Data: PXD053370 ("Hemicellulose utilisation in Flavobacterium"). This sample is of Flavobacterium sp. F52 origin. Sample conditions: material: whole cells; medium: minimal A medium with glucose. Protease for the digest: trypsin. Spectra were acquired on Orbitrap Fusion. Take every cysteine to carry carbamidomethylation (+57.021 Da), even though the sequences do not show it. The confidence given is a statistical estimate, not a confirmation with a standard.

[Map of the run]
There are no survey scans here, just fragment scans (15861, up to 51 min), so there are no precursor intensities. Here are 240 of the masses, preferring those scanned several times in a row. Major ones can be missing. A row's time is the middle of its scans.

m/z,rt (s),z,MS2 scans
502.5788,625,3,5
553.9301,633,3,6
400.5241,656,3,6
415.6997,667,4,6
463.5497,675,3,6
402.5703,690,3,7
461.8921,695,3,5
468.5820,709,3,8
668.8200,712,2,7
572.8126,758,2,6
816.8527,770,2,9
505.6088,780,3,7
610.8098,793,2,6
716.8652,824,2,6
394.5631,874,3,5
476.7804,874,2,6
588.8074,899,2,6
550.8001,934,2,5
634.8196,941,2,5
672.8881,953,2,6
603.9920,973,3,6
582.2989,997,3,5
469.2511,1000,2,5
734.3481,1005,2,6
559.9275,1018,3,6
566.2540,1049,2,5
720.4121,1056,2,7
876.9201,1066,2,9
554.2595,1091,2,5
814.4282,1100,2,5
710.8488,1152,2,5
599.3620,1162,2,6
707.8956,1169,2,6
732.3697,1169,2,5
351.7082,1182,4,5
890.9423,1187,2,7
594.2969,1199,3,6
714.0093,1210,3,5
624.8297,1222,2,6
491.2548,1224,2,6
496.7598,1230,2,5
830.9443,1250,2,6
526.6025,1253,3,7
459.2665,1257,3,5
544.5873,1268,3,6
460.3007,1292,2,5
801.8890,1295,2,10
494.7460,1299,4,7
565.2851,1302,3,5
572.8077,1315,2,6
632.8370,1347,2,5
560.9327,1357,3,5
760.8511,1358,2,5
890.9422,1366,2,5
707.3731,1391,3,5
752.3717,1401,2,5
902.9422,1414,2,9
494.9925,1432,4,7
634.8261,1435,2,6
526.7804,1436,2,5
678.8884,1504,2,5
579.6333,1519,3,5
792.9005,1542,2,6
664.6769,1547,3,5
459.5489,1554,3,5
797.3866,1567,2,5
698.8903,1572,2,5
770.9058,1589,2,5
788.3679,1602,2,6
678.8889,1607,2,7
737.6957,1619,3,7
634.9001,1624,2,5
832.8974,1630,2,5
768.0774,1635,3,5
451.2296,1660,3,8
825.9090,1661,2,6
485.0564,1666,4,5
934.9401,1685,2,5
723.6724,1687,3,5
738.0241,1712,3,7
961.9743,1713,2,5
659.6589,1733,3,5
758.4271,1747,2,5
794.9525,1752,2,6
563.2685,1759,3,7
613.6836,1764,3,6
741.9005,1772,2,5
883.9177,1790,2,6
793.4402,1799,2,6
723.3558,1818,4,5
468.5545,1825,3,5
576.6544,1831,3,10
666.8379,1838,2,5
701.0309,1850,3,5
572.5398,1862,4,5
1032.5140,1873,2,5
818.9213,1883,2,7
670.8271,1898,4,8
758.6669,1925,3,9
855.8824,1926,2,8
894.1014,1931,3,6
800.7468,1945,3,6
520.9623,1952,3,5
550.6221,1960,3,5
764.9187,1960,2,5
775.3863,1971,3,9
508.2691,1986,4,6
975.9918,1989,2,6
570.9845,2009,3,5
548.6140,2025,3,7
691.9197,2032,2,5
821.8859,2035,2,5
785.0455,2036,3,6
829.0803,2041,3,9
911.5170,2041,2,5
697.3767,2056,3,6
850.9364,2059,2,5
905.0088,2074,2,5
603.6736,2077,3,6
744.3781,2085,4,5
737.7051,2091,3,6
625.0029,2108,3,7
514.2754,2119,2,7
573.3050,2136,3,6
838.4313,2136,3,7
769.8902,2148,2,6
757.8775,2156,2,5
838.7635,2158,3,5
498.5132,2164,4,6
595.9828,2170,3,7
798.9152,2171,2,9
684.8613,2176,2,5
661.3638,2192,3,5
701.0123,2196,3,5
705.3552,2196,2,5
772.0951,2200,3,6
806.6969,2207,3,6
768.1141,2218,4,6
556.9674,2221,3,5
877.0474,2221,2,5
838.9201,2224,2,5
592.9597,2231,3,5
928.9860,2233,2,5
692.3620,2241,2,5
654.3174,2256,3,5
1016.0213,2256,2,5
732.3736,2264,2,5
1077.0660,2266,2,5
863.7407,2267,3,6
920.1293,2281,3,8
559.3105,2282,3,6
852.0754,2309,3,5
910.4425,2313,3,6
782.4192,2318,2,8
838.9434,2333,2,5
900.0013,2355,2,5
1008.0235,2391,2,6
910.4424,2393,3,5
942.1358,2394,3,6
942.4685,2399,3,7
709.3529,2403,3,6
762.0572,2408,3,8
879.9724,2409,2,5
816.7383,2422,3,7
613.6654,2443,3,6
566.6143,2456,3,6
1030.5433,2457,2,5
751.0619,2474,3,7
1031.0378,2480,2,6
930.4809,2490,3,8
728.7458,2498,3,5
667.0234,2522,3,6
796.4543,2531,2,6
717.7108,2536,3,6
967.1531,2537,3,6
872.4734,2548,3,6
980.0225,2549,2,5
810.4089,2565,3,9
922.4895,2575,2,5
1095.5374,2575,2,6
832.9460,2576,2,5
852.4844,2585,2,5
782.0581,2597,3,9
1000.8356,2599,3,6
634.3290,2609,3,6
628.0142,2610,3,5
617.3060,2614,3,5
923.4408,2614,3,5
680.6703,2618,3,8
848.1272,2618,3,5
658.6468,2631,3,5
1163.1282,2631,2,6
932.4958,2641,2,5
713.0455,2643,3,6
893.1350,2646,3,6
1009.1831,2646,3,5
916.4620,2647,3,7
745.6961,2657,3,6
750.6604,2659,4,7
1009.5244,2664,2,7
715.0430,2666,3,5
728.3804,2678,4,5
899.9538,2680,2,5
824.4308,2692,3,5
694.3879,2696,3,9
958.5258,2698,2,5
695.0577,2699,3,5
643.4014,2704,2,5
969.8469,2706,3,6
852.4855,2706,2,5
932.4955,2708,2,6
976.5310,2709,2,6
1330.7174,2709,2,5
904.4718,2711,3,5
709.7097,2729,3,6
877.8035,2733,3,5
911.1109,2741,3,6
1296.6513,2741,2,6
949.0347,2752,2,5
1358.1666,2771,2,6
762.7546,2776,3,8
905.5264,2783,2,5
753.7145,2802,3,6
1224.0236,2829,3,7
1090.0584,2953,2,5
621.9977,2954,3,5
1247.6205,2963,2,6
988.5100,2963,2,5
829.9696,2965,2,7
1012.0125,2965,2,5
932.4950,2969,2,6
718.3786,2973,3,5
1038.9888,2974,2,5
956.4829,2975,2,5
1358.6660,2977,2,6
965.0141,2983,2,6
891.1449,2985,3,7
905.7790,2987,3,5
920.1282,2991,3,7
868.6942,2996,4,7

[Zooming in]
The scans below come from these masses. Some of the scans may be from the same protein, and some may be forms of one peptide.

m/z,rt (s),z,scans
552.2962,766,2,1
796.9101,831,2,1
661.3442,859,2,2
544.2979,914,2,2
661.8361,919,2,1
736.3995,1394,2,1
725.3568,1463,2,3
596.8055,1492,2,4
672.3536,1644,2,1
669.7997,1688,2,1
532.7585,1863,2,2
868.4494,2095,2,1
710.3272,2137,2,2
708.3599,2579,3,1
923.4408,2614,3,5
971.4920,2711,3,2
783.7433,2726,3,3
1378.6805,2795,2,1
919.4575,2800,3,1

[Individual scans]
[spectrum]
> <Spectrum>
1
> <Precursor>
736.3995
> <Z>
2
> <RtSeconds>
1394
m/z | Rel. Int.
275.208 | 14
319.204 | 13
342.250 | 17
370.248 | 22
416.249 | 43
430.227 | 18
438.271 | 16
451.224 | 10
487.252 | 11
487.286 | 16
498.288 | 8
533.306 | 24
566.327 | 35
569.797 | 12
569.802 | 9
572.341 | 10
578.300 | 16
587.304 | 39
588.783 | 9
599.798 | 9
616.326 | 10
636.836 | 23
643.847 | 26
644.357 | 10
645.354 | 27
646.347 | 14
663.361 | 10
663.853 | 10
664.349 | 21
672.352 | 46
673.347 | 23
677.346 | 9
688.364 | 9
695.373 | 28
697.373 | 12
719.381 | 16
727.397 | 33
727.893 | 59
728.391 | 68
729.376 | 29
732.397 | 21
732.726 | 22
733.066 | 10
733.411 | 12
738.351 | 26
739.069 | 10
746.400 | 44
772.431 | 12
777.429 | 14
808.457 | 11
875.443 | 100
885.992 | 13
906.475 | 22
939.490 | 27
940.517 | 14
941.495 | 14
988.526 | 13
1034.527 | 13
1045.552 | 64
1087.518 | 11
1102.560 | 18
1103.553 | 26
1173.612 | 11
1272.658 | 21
Annotation: 275.208 y2+, 438.271 y3+, 566.327 y4+, 695.373 y5+, 808.457 y6+, 939.490 y7+, 1102.560 y8+, 1272.658 y10+, 636.836 y10++, 672.352 y11++, 370.248 b4+, 533.306 b5+, 664.349 b6+, 777.429 b7+, 906.475 b8+, 1034.527 b9+, 663.361 b11++, 663.853 y11-NH3++, 646.347 b6-H2O+, 342.250 a4+, 727.397 prec-H2O++, 727.893 prec-NH3++, 728.391 prec-NH3++ M+1
Possible identities:
#1 KAGLYMIEQYKK (prob. 99%)

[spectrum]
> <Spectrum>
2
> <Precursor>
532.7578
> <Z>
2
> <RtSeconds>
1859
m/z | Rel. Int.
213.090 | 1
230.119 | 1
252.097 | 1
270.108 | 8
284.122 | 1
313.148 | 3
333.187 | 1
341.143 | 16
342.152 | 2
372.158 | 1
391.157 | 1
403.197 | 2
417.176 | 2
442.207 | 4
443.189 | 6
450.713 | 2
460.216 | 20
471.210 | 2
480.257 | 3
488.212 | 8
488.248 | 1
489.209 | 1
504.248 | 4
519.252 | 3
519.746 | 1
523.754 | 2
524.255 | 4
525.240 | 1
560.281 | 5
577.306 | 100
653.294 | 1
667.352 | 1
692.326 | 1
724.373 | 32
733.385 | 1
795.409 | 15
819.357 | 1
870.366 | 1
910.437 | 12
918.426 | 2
Annotation: 333.187 y3+, 480.257 y4+, 577.306 y5+, 724.373 y6+, 795.409 y7+, 910.437 y8+, 504.248 y9++, 270.108 b3+, 341.143 b4+, 488.212 b5+, 560.281 y5-NH3+, 252.097 b3-H2O+, 313.148 a4+, 460.216 a5+, 523.754 prec-H2O++, 284.122 internal PDA, 403.197 internal PFTG
Possible identities:
#1 GPDAFPFTGR (prob. 99%)

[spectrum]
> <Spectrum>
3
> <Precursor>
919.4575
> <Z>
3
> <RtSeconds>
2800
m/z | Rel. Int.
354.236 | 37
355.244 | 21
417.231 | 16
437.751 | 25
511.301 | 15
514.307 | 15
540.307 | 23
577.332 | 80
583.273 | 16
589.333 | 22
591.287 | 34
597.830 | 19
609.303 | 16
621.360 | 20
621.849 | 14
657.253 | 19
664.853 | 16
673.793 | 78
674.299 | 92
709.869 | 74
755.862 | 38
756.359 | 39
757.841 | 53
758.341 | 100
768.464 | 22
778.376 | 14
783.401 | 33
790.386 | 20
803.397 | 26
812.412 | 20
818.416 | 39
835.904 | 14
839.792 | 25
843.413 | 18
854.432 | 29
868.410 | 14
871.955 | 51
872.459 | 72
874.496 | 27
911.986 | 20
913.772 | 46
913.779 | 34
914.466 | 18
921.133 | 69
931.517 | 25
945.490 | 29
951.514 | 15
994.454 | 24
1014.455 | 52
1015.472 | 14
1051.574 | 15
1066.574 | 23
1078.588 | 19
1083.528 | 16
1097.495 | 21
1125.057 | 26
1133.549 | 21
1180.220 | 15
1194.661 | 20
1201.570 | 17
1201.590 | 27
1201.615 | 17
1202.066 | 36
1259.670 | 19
Annotation: 1133.549 y10+, 871.955 y16++, 945.490 y17++, 657.253 b5+, 1014.455 b8+, 913.779 prec-NH3+++, 872.459 y16++ M+1
Possible identities:
#1 YYSENPLFPIANTIADINIDM[+15.9949]IGR (prob. 55%)

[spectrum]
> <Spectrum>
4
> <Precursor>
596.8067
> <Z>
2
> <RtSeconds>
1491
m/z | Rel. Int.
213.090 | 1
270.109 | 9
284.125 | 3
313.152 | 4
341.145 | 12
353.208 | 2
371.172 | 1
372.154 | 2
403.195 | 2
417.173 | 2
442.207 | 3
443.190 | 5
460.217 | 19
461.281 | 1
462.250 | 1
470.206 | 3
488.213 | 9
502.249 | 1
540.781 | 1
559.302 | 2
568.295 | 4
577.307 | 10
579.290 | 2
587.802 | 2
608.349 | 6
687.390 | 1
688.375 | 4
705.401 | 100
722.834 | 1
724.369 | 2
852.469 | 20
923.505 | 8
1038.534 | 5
Relative to scan 2, this peptide measures about 128.10 Da heavier. Shared peaks include that scan's b3+, b4+ and b5+. Moved by the same mass: that scan's y3+ to 461.281 (y4+ here), y4+ to 608.349 (y5+ here), y5+ to 705.401 (y6+ here), y6+ to 852.469 (y7+ here), y7+ to 923.505 (y8+ here).
Annotation: 461.281 y4+, 608.349 y5+, 705.401 y6+, 353.208 y6++, 852.469 y7+, 923.505 y8+, 1038.534 y9+, 568.295 y10++, 270.109 b3+, 341.145 b4+, 488.213 b5+, 687.390 y6-H2O+, 688.375 y6-NH3+, 470.206 b5-H2O+, 313.152 a4+, 460.217 a5+, 587.802 prec-H2O++, 284.125 internal PDA, 403.195 internal PFTG
Possible identities:
#1 GPDAFPFTGRK (prob. 99%)

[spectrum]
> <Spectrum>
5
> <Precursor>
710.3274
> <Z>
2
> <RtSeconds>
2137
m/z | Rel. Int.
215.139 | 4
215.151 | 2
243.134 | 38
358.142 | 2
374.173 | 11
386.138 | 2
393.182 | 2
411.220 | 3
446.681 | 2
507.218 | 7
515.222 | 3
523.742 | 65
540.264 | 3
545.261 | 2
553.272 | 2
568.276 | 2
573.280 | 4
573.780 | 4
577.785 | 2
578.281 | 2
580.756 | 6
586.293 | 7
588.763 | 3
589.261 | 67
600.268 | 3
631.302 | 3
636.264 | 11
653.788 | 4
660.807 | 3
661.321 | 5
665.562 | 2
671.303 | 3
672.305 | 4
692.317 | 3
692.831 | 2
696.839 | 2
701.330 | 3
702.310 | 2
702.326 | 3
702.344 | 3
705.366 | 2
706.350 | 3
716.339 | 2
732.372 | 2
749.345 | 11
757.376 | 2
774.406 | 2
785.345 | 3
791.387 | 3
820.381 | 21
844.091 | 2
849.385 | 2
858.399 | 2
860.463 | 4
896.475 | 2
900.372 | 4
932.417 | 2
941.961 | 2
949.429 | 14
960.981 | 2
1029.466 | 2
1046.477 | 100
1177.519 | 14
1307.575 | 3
Annotation: 393.182 y3+, 507.218 y4+, 636.264 y5+, 749.345 y6+, 820.381 y7+, 949.429 y8+, 1046.477 y9+, 523.742 y9++, 1177.519 y10+, 589.261 y10++, 653.788 y11++, 243.134 b2+, 374.173 b3+, 600.268 b5+, 671.303 b6+, 1029.466 y9-NH3+, 515.222 y9-NH3++, 580.756 y10-NH3++, 215.139 a2+, 701.330 prec-H2O++, 358.142 internal EMP, 411.220 internal PEAL, 540.264 internal PEALE
Possible identities:
#1 IEMPEALENMDK (prob. 99%)

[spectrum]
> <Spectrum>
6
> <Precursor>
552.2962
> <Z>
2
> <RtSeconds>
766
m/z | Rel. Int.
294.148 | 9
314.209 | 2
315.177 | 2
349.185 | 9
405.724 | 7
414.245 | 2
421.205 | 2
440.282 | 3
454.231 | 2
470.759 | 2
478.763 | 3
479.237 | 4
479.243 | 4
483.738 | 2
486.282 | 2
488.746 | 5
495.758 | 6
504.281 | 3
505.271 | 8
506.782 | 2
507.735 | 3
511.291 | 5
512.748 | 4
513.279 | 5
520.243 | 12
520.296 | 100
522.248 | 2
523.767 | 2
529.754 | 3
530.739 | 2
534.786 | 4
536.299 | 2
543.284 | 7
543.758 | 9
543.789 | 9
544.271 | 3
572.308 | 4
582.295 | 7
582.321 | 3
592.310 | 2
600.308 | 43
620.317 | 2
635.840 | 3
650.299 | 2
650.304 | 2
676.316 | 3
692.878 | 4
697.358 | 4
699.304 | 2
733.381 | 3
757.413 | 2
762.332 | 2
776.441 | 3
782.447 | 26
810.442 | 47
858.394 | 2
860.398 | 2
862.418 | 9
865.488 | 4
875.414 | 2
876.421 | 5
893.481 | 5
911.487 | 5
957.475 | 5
Annotation: 294.148 y2+, 504.281 y4+, 513.279 b5+, 600.308 b6+, 697.358 b7+, 349.185 b7++, 810.442 b8+, 405.724 b8++, 957.475 b9+, 479.243 b9++, 440.282 y4-CH4SO+, 582.295 b6-H2O+, 893.481 b9-CH4SO+, 315.177 a3+, 572.308 a6+, 782.447 a8+, 520.296 prec-CH4SO++, 543.284 prec-H2O++, 543.789 prec-H2O++ M+1
Possible identities:
#1 GREVASPIM[+15.9949]K (prob. 98%)

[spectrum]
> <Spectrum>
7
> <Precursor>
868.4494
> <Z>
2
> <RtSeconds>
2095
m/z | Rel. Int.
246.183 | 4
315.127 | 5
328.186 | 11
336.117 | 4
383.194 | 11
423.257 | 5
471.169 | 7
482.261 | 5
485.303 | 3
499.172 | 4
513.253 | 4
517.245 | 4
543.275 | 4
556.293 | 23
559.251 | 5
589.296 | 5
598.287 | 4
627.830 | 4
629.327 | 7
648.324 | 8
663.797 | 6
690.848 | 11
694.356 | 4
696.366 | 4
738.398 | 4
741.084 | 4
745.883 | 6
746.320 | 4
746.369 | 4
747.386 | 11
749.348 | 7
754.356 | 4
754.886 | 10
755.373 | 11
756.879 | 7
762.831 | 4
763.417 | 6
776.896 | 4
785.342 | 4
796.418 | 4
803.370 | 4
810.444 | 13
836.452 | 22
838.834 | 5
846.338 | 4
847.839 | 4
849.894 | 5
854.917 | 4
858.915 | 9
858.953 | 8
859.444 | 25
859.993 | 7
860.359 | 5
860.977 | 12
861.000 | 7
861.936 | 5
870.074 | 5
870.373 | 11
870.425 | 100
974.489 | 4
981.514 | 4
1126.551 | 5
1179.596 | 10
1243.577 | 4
Annotation: 690.848 y12++, 747.386 y13++, 746.369 b6+, 859.444 b7+, 974.489 b8+, 738.398 y13-H2O++, 981.514 b9-CH4SO+, 836.452 prec-CH4SO++
Possible identities:
#1 EIIKDM[+15.9949]IDAGVNVFR (prob. 90%)

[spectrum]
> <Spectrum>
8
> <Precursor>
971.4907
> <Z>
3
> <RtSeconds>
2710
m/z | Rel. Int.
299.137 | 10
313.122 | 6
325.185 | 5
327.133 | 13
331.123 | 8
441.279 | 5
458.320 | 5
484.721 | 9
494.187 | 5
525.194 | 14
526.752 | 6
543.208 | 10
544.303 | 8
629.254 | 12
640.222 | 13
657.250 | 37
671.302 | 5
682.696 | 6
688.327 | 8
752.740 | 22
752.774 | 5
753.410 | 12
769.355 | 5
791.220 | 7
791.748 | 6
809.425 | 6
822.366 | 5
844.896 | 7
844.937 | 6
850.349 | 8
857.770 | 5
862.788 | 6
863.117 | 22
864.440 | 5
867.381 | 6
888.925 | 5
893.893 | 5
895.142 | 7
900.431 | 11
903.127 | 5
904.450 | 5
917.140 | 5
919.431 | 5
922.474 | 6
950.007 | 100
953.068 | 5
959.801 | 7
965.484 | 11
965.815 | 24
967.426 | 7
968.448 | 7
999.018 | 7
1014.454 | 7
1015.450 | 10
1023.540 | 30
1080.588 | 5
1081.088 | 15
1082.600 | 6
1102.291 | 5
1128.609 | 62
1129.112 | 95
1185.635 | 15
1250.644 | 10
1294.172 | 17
Annotation: 809.425 y14++, 844.937 y15++, 950.007 y17++, 1023.540 y18++, 1128.609 y20++, 1185.635 y21++, 917.140 y24+++, 327.133 b2+, 543.208 b4+, 657.250 b5+, 867.381 b7+, 1014.454 b8+, 525.194 b4-H2O+, 640.222 b5-NH3+, 299.137 a2+, 629.254 a5+, 965.484 prec-H2O+++, 965.815 prec-NH3+++, 325.185 internal NPL, 331.123 internal SEN, 494.187 internal YSEN, 1129.112 y20++ M+1
Possible identities:
#1 YYSENPLFPIANTIADINIDM[+15.9949]IGRR (prob. 90%)

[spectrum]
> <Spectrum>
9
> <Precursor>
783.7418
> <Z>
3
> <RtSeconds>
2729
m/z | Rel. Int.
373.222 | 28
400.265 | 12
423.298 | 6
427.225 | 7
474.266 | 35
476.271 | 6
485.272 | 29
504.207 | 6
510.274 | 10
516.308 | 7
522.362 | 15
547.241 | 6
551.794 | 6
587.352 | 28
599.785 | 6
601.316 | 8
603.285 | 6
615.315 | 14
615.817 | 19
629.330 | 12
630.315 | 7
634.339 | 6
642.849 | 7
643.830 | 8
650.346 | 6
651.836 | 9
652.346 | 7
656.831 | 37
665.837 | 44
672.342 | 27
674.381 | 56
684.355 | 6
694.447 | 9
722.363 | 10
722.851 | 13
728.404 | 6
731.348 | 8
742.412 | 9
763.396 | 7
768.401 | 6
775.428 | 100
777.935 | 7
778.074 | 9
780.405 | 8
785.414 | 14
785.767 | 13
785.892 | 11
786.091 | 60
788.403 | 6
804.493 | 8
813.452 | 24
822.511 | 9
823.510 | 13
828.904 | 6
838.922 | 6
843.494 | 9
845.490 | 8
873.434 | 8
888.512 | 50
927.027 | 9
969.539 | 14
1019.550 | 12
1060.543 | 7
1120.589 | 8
Annotation: 373.222 y3+, 474.266 y4+, 587.352 y5+, 674.381 y6+, 775.428 y7+, 888.512 y8+, 1019.550 y9+, 510.274 y9++, 1120.589 y10+, 423.298 b4+, 522.362 b5+, 694.447 b7+, 822.511 b8+, 969.539 b9+, 551.794 y10-H2O++, 804.493 b8-H2O+, 778.074 prec-NH3+++
Possible identities:
#1 IPVIVATQM[+15.9949]METMITSLTPTR (prob. 98%)

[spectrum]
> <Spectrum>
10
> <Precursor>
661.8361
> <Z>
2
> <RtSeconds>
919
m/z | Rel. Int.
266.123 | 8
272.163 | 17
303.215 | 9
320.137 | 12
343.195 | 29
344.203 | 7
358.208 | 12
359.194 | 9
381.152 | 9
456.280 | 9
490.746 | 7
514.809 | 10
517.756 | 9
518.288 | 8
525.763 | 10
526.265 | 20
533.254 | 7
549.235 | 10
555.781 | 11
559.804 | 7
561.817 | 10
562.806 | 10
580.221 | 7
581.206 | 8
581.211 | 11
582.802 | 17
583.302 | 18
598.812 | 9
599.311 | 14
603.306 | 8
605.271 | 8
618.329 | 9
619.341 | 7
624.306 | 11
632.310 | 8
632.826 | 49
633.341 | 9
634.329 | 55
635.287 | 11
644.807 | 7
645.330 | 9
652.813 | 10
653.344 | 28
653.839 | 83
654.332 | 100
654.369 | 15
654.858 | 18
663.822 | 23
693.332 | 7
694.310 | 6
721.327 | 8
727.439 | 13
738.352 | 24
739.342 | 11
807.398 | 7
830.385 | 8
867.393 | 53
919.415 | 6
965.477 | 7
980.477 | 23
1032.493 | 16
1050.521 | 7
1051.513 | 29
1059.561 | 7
Annotation: 358.208 y3+, 738.352 y6+, 867.393 y7+, 980.477 y8+, 490.746 y8++, 1051.513 y9+, 526.265 y9++, 582.802 y10++, 272.163 b3+, 343.195 b4+, 456.280 b5+, 965.477 b9+, 721.327 y6-NH3+, 381.152 internal DQH, 583.302 y10++ M+1
Possible identities:
#1 SAIALQ[+0.9840]DQHPNK (prob. 40%)
#2 SAIALQDQ[+0.9840]HPNK (prob. 40%)
#3 SAIALQDQHPN[+0.9840]K (prob. 15%)
Too few site-determining ions to place the modification firmly.

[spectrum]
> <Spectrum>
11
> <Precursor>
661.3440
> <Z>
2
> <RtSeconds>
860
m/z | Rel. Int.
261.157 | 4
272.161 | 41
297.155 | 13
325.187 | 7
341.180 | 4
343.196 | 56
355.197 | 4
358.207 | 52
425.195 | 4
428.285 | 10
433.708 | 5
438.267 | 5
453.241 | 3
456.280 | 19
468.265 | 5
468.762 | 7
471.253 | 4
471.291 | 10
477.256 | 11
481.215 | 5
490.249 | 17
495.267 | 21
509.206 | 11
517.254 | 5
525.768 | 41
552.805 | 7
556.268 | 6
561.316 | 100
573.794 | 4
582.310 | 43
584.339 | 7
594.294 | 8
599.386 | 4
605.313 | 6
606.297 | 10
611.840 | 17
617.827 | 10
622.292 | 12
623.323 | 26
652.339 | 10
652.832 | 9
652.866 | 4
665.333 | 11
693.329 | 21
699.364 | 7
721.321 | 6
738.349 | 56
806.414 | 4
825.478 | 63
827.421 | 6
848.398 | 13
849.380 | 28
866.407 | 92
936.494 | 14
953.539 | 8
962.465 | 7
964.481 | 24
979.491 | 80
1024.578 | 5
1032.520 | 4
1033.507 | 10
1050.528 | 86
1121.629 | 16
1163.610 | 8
Annotation: 261.157 y2+, 358.207 y3+, 495.267 y4+, 623.323 y5+, 738.349 y6+, 866.407 y7+, 433.708 y7++, 979.491 y8+, 490.249 y8++, 1050.528 y9+, 525.768 y9++, 1163.610 y10+, 582.310 y10++, 617.827 y11++, 272.161 b3+, 343.196 b4+, 456.280 b5+, 584.339 b6+, 699.364 b7+, 827.421 b8+, 964.481 b9+, 341.180 y3-NH3+, 477.256 y4-H2O+, 606.297 y5-NH3+, 721.321 y6-NH3+, 848.398 y7-H2O+, 849.380 y7-NH3+, 425.195 y7-NH3++, 962.465 y8-NH3+, 1032.520 y9-H2O+, 1033.507 y9-NH3+, 517.254 y9-NH3++, 573.794 y10-NH3++, 325.187 b4-H2O+, 438.267 b5-H2O+, 428.285 a5+, 652.339 prec-H2O++, 652.832 prec-NH3++, 509.206 internal QDQH
Possible identities:
#1 SAIALQDQHPNK (prob. 99%)

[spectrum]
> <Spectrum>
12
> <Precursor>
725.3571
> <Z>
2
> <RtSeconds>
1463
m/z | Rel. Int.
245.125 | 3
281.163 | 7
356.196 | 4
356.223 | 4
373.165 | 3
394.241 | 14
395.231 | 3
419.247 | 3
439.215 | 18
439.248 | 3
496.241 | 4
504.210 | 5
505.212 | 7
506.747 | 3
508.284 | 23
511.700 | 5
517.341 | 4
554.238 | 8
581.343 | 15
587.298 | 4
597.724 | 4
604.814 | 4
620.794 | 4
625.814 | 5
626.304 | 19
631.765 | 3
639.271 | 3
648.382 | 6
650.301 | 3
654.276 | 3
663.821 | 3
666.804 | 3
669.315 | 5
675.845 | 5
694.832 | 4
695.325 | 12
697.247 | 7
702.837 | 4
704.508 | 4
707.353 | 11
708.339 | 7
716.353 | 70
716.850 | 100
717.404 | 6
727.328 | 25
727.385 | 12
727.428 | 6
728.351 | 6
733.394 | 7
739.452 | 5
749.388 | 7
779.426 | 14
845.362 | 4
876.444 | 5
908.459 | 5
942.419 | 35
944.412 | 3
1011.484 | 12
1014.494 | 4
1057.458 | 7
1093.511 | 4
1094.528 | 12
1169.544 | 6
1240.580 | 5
Annotation: 517.341 y4+, 648.382 y5+, 779.426 y6+, 908.459 y7+, 1094.528 y9+, 356.196 b3+, 654.276 b6-NH3+, 716.353 prec-H2O++, 716.850 prec-NH3++, 505.212 internal EMMI
Possible identities:
#1 QNLGEEMMITKR (prob. 90%)

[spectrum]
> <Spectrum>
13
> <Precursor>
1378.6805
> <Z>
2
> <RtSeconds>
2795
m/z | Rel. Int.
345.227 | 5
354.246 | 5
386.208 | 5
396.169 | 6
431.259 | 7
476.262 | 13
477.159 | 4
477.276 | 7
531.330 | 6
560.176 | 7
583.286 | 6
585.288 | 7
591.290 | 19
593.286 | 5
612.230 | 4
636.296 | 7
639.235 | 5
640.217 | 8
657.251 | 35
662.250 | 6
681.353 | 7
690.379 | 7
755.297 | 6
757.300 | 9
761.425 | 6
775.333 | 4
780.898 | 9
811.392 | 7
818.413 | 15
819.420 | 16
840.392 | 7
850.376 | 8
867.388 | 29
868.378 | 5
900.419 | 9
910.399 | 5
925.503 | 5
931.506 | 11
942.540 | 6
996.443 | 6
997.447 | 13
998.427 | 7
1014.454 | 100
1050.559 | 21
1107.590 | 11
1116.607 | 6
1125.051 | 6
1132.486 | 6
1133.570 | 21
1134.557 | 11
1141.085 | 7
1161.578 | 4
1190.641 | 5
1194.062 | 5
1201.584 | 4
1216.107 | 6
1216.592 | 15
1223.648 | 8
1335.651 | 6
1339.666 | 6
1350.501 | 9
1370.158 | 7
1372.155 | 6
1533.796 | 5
Relative to scan 8, this peptide measures about 156.10 Da lighter. Recurring here: that scan's b5+, b7+ and b8+. Shifted by that mass, divided by the ion's charge: that scan's y20++ to 1050.559 (y19++ here), y21++ to 1107.590 (y20++ here).
Annotation: 345.227 y3+, 476.262 y4+, 591.290 y5+, 818.413 y7+, 931.506 y8+, 1050.559 y19++, 1107.590 y20++, 657.251 b5+, 867.388 b7+, 1014.454 b8+, 639.235 b5-H2O+, 640.217 b5-NH3+, 850.376 b7-NH3+, 996.443 b8-H2O+, 997.447 b8-NH3+, 1370.158 prec-NH3++
Possible identities:
#1 YYSENPLFP[+15.9949]IANTIADINIDMIGR (prob. 80%)
#2 YYSENPLFPIANTIADINIDM[+15.9949]IGR (prob. 10%)
Too few site-determining ions to place the modification firmly.

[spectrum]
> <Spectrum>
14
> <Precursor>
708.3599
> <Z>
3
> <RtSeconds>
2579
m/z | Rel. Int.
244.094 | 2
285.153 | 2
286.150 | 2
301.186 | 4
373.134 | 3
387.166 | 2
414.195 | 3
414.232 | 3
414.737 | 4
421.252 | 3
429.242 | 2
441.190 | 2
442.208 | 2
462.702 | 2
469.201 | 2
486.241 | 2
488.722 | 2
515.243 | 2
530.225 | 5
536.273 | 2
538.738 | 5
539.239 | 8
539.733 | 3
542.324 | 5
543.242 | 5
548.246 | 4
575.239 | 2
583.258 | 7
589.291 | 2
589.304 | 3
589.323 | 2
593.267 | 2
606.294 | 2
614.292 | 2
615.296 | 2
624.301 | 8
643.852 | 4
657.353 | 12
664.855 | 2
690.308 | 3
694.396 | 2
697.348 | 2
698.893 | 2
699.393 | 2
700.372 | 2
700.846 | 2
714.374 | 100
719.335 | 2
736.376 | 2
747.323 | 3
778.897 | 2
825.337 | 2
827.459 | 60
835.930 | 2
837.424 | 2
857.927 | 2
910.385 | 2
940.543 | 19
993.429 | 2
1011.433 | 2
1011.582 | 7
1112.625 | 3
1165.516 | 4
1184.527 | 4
Annotation: 301.186 y3+, 429.242 y4+, 542.324 y5+, 657.353 y6+, 714.374 y7+, 827.459 y8+, 414.232 y8++, 940.543 y9+, 1011.582 y10+, 1112.625 y11+, 285.153 b3+, 414.195 b4+, 543.242 b5+, 690.308 b6+, 747.323 b7+, 910.385 b8+, 1011.433 b9+, 697.348 y7-NH3+, 993.429 b9-H2O+, 1165.516 b11-H2O+, 515.243 a5+, 719.335 a7+, 373.134 internal NEE
Possible identities:
#1 GLNEEFGYTTAILGDLQGPK (prob. 99%)

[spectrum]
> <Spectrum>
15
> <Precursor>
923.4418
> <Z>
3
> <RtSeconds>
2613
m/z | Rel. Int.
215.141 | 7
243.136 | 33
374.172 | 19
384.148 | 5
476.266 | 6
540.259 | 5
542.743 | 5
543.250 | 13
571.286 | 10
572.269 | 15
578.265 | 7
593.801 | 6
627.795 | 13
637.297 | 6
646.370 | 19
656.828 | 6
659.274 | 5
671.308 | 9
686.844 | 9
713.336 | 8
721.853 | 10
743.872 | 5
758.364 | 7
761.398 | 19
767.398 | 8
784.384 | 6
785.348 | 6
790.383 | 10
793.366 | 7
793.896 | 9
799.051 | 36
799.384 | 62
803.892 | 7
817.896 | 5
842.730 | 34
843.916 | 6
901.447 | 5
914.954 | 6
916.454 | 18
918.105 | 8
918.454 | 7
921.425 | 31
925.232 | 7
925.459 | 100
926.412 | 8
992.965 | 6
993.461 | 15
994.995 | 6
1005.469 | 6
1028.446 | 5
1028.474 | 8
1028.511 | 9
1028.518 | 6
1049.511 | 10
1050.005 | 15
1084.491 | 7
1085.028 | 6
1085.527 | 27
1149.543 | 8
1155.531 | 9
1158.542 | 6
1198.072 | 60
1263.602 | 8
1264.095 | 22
Relative to scan 5, the neutral mass is about 1348.66 Da heavier. Recurring here: scan 5's b2+, b3+ and b6+. Shifted by that mass, divided by the ion's charge: scan 5's y9++ to 1198.072 (y21++ here), y10++ to 1263.602 (y22++ here).
Annotation: 476.266 y4+, 646.370 y6+, 761.398 y7+, 921.425 y8+, 1084.491 y9+, 542.743 y9++, 1155.531 y10+, 578.265 y10++, 627.795 y11++, 992.965 y17++, 1049.511 y18++, 1085.028 y19++, 1149.543 y20++, 1198.072 y21++, 799.051 y21+++, 1263.602 y22++, 842.730 y22+++, 243.136 b2+, 374.172 b3+, 671.308 b6+, 784.384 b7+, 215.141 a2+, 799.384 y21+++ M+1, 993.461 y17++ M+1, 1050.005 y18++ M+1, 1264.095 y22++ M+1
Possible identities:
#1 IEMPEALENMDKIVAYCDGLMVAR (prob. 99%)

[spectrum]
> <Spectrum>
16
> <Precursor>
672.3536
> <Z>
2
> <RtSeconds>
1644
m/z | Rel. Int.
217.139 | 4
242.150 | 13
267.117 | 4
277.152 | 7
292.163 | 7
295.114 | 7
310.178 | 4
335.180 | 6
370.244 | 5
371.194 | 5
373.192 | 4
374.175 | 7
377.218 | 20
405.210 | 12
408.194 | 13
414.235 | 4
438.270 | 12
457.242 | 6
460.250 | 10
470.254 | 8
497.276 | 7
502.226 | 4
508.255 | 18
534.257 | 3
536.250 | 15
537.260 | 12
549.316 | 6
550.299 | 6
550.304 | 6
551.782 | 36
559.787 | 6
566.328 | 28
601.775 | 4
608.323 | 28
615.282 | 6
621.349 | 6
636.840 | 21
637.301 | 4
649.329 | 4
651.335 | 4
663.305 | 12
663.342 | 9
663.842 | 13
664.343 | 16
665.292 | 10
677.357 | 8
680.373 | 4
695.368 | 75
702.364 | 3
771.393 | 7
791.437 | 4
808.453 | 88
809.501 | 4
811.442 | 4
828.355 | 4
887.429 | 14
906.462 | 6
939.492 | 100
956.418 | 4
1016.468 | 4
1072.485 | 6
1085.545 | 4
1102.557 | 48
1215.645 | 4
Compared with scan 1, the neutral mass is about 128.09 Da lighter. The peaks in common include that scan's y3+, y4+, y5+, y6+, y7+, y8+ and y10++. Moved by the same mass: that scan's b4+ to 242.150 (b3+ here), b5+ to 405.210 (b4+ here), b6+ to 536.250 (b5+ here), b7+ to 649.329 (b6+ here).
Annotation: 438.270 y3+, 566.328 y4+, 695.368 y5+, 808.453 y6+, 939.492 y7+, 470.254 y7++, 1102.557 y8+, 551.782 y8++, 1215.645 y9+, 608.323 y9++, 636.840 y10++, 242.150 b3+, 405.210 b4+, 536.250 b5+, 649.329 b6+, 677.357 y5-H2O+, 791.437 y6-NH3+, 377.218 a4+, 508.255 a5+, 663.342 prec-H2O++, 663.842 prec-NH3++, 277.152 internal LY, 292.163 internal YK, 371.194 internal IEQ, 374.175 internal MIE, 408.194 internal LYM, 534.257 internal IEQY, 664.343 prec-NH3++ M+1
Possible identities:
#1 AGLYMIEQYKK (prob. 99%)

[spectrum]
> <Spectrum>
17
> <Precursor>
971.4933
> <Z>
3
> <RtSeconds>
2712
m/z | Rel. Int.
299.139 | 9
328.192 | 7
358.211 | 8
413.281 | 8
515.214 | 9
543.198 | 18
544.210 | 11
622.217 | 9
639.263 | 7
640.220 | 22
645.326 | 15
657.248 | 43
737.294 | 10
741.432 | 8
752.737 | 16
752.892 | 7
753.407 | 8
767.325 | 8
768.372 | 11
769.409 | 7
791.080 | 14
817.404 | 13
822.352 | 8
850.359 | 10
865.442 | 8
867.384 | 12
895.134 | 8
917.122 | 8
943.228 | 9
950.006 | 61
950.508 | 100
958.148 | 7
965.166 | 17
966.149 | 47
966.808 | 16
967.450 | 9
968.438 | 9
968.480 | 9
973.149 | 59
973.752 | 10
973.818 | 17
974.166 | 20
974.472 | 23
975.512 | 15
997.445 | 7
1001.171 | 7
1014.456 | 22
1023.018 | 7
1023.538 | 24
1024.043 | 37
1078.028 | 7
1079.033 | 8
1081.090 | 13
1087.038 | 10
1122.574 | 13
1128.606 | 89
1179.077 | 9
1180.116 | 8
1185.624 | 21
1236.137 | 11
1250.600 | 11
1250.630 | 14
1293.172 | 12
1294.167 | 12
The same precursor as scan 8 and at about the same time. Shared peaks include scan 8's b4+, b5+, b7+, b8+, y17++, y18++, y20++ and y21++.
Annotation: 645.326 y11++, 950.006 y17++, 1023.538 y18++, 1128.606 y20++, 1185.624 y21++, 543.198 b4+, 657.248 b5+, 867.384 b7+, 1014.456 b8+, 640.220 b5-NH3+, 850.359 b7-NH3+, 299.139 a2+, 515.214 a4+, 358.211 internal PLF, 950.508 y17++ M+1, 1024.043 y18++ M+1
Possible identities:
#1 YYSENPLFPIANTIADINIDM[+15.9949]IGRR (prob. 60%)

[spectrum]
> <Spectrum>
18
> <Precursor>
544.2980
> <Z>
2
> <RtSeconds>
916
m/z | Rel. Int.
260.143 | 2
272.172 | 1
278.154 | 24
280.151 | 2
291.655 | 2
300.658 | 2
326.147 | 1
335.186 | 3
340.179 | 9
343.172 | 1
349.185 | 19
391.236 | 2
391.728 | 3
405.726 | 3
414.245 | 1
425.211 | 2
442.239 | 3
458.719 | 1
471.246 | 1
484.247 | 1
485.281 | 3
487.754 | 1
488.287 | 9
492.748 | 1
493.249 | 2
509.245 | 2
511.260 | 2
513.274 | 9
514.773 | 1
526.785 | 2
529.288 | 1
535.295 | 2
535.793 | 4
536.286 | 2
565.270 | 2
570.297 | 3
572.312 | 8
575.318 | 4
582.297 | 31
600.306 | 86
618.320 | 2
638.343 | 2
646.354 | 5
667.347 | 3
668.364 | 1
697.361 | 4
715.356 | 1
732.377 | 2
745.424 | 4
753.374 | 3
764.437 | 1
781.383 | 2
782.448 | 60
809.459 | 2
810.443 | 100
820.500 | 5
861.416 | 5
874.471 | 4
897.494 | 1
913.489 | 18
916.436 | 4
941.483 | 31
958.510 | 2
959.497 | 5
Against scan 6, the neutral mass is about 16.00 Da lighter. The peaks in common include scan 6's b5+, b6+, b7+, b7++, b8+ and b8++. Moved by the same mass, divided by the ion's charge: scan 6's b9+ to 941.483, b9++ to 471.246, y2+ to 278.154, y4+ to 488.287.
Annotation: 278.154 y2+, 391.236 y3+, 488.287 y4+, 575.318 y5+, 646.354 y6+, 745.424 y7+, 874.471 y8+, 343.172 b3+, 442.239 b4+, 513.274 b5+, 600.306 b6+, 300.658 b6++, 697.361 b7+, 349.185 b7++, 810.443 b8+, 405.726 b8++, 941.483 b9+, 471.246 b9++, 260.143 y2-H2O+, 326.147 b3-NH3+, 425.211 b4-NH3+, 582.297 b6-H2O+, 291.655 b6-H2O++, 340.179 b7-H2O++, 414.245 a4+, 485.281 a5+, 572.312 a6+, 782.448 a8+, 913.489 a9+, 535.295 prec-H2O++
Possible identities:
#1 GREVASPIMK (prob. 99%)

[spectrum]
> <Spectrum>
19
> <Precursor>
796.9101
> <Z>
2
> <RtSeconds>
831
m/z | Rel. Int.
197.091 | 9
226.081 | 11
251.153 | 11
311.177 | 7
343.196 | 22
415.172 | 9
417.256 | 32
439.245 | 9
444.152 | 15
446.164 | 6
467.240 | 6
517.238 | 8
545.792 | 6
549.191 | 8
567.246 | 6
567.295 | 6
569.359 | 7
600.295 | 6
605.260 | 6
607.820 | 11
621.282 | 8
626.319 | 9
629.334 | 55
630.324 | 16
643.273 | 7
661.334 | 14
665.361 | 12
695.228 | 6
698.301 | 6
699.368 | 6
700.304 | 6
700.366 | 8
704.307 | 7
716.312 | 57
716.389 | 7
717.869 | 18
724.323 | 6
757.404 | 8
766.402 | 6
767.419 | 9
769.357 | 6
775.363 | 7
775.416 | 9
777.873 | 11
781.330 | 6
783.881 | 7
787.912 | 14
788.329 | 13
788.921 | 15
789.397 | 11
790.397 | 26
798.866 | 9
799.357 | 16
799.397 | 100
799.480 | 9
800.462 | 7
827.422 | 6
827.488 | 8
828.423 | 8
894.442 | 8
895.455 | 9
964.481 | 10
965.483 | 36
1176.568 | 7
Relative to scan 11, this peptide measures about 271.13 Da heavier. The peaks in common include that scan's b4+, b7+, b8+ and b9+. Shifted by that mass, divided by the ion's charge: that scan's y3+ to 629.334 (y5+ here), y4+ to 766.402 (y6+ here), y5+ to 894.442 (y7+ here), y9++ to 661.334 (y11++ here), y10++ to 717.869 (y12++ here).
Annotation: 417.256 y3+, 629.334 y5+, 766.402 y6+, 894.442 y7+, 661.334 y11++, 717.869 y12++, 343.196 b4+, 699.368 b7+, 827.422 b8+, 964.481 b9+, 1176.568 b11+, 787.912 prec-H2O++
Possible identities:
#1 SAIALQDQHPN[+0.9840]KNR (prob. 98%)

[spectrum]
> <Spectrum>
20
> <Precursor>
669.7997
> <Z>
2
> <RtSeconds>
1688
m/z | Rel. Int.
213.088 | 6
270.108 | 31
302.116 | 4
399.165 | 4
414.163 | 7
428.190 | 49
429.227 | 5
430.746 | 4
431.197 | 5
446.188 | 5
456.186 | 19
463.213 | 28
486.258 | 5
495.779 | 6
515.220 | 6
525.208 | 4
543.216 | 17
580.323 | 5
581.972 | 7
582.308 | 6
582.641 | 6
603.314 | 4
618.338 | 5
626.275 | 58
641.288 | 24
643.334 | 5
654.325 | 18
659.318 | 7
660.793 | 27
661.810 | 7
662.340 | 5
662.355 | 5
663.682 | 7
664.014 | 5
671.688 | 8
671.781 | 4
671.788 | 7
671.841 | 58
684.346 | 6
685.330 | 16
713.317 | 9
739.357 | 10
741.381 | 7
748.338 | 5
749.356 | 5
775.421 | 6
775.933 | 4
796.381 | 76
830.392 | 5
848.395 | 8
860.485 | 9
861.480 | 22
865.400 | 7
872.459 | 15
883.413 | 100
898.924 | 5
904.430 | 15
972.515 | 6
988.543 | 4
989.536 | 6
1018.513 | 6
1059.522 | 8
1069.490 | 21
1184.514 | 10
Annotation: 463.213 y4+, 626.275 y5+, 739.357 y6+, 796.381 y7+, 883.413 y8+, 1069.490 y9+, 1184.514 y10+, 641.288 y11++, 270.108 b3+, 456.186 b4+, 543.216 b5+, 713.317 b7+, 446.188 y4-NH3+, 865.400 y8-H2O+, 525.208 b5-H2O+, 428.190 a4+, 515.220 a5+, 685.330 a7+, 660.793 prec-H2O++, 213.088 internal PD, 399.165 internal PDW
Possible identities:
#1 GPDWSGIYSNDK (prob. 99%)

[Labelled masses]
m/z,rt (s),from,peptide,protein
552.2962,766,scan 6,GREVASPIM[+15.9949]K,gapN
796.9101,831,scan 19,SAIALQDQHPN[+0.9840]KNR,gapN
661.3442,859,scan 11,SAIALQDQHPNK,gapN
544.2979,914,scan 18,GREVASPIMK,gapN
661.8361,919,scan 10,SAIALQ[+0.9840]DQHPNK (site uncertain),gapN
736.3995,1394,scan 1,KAGLYMIEQYKK,Bacterial leucyl aminopeptidase (A0AAC9D3R1)
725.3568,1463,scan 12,QNLGEEMMITKR,Transcriptional regulatory protein DegU (A0AAC9D3K3)
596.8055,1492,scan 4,GPDAFPFTGRK,gapN
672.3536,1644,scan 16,AGLYMIEQYKK,Bacterial leucyl aminopeptidase (A0AAC9D3R1)
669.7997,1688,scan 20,GPDWSGIYSNDK,-
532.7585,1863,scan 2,GPDAFPFTGR,gapN
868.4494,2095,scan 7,EIIKDM[+15.9949]IDAGVNVFR,Pyruvate kinase (A0A444W269)
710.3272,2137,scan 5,IEMPEALENMDK,Pyruvate kinase (A0A444W269)
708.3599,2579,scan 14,GLNEEFGYTTAILGDLQGPK,Pyruvate kinase (A0A444W269)
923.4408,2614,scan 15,IEMPEALENMDKIVAYCDGLMVAR,Pyruvate kinase (A0A444W269)
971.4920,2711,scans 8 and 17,YYSENPLFPIANTIADINIDM[+15.9949]IGRR,Bacterial leucyl aminopeptidase (A0AAC9D3R1)
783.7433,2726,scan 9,IPVIVATQM[+15.9949]METMITSLTPTR,Pyruvate kinase (A0A444W269)
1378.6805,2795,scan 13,YYSENPLFP[+15.9949]IANTIADINIDMIGR (site uncertain),Bacterial leucyl aminopeptidase (A0AAC9D3R1)
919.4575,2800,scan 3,YYSENPLFPIANTIADINIDM[+15.9949]IGR (uncertain),"Bacterial leucyl aminopeptidase (A0AAC9D3R1), if the peptide is right"

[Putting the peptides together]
- Scans 1, 8, 13 and 16: 4 peptides of Bacterial leucyl aminopeptidase (BB050_02931, A0AAC9D3R1, Flavobacterium anhuiense). These scans cover residues 66-77 and 194-218 of its 338 residues. Scans 3 and 17 may belong here too.
- Scans 2, 4, 6, 10, 11, 18 and 19: 5 peptides of Glyceraldehyde-3-phosphate dehydrogenase (NADP+) (gapN, A0AAC9D1B9, Flavobacterium anhuiense). These scans cover residues 228-237, 252-265 and 464-474 of its 526 residues.
- Scans 5, 7, 9, 14 and 15: 5 peptides of Pyruvate kinase (NU08_0745, A0A444W269, Flavobacterium anhuiense). These scans cover residues 21-35, 55-74, 223-246 and 274-294 of its 477 residues.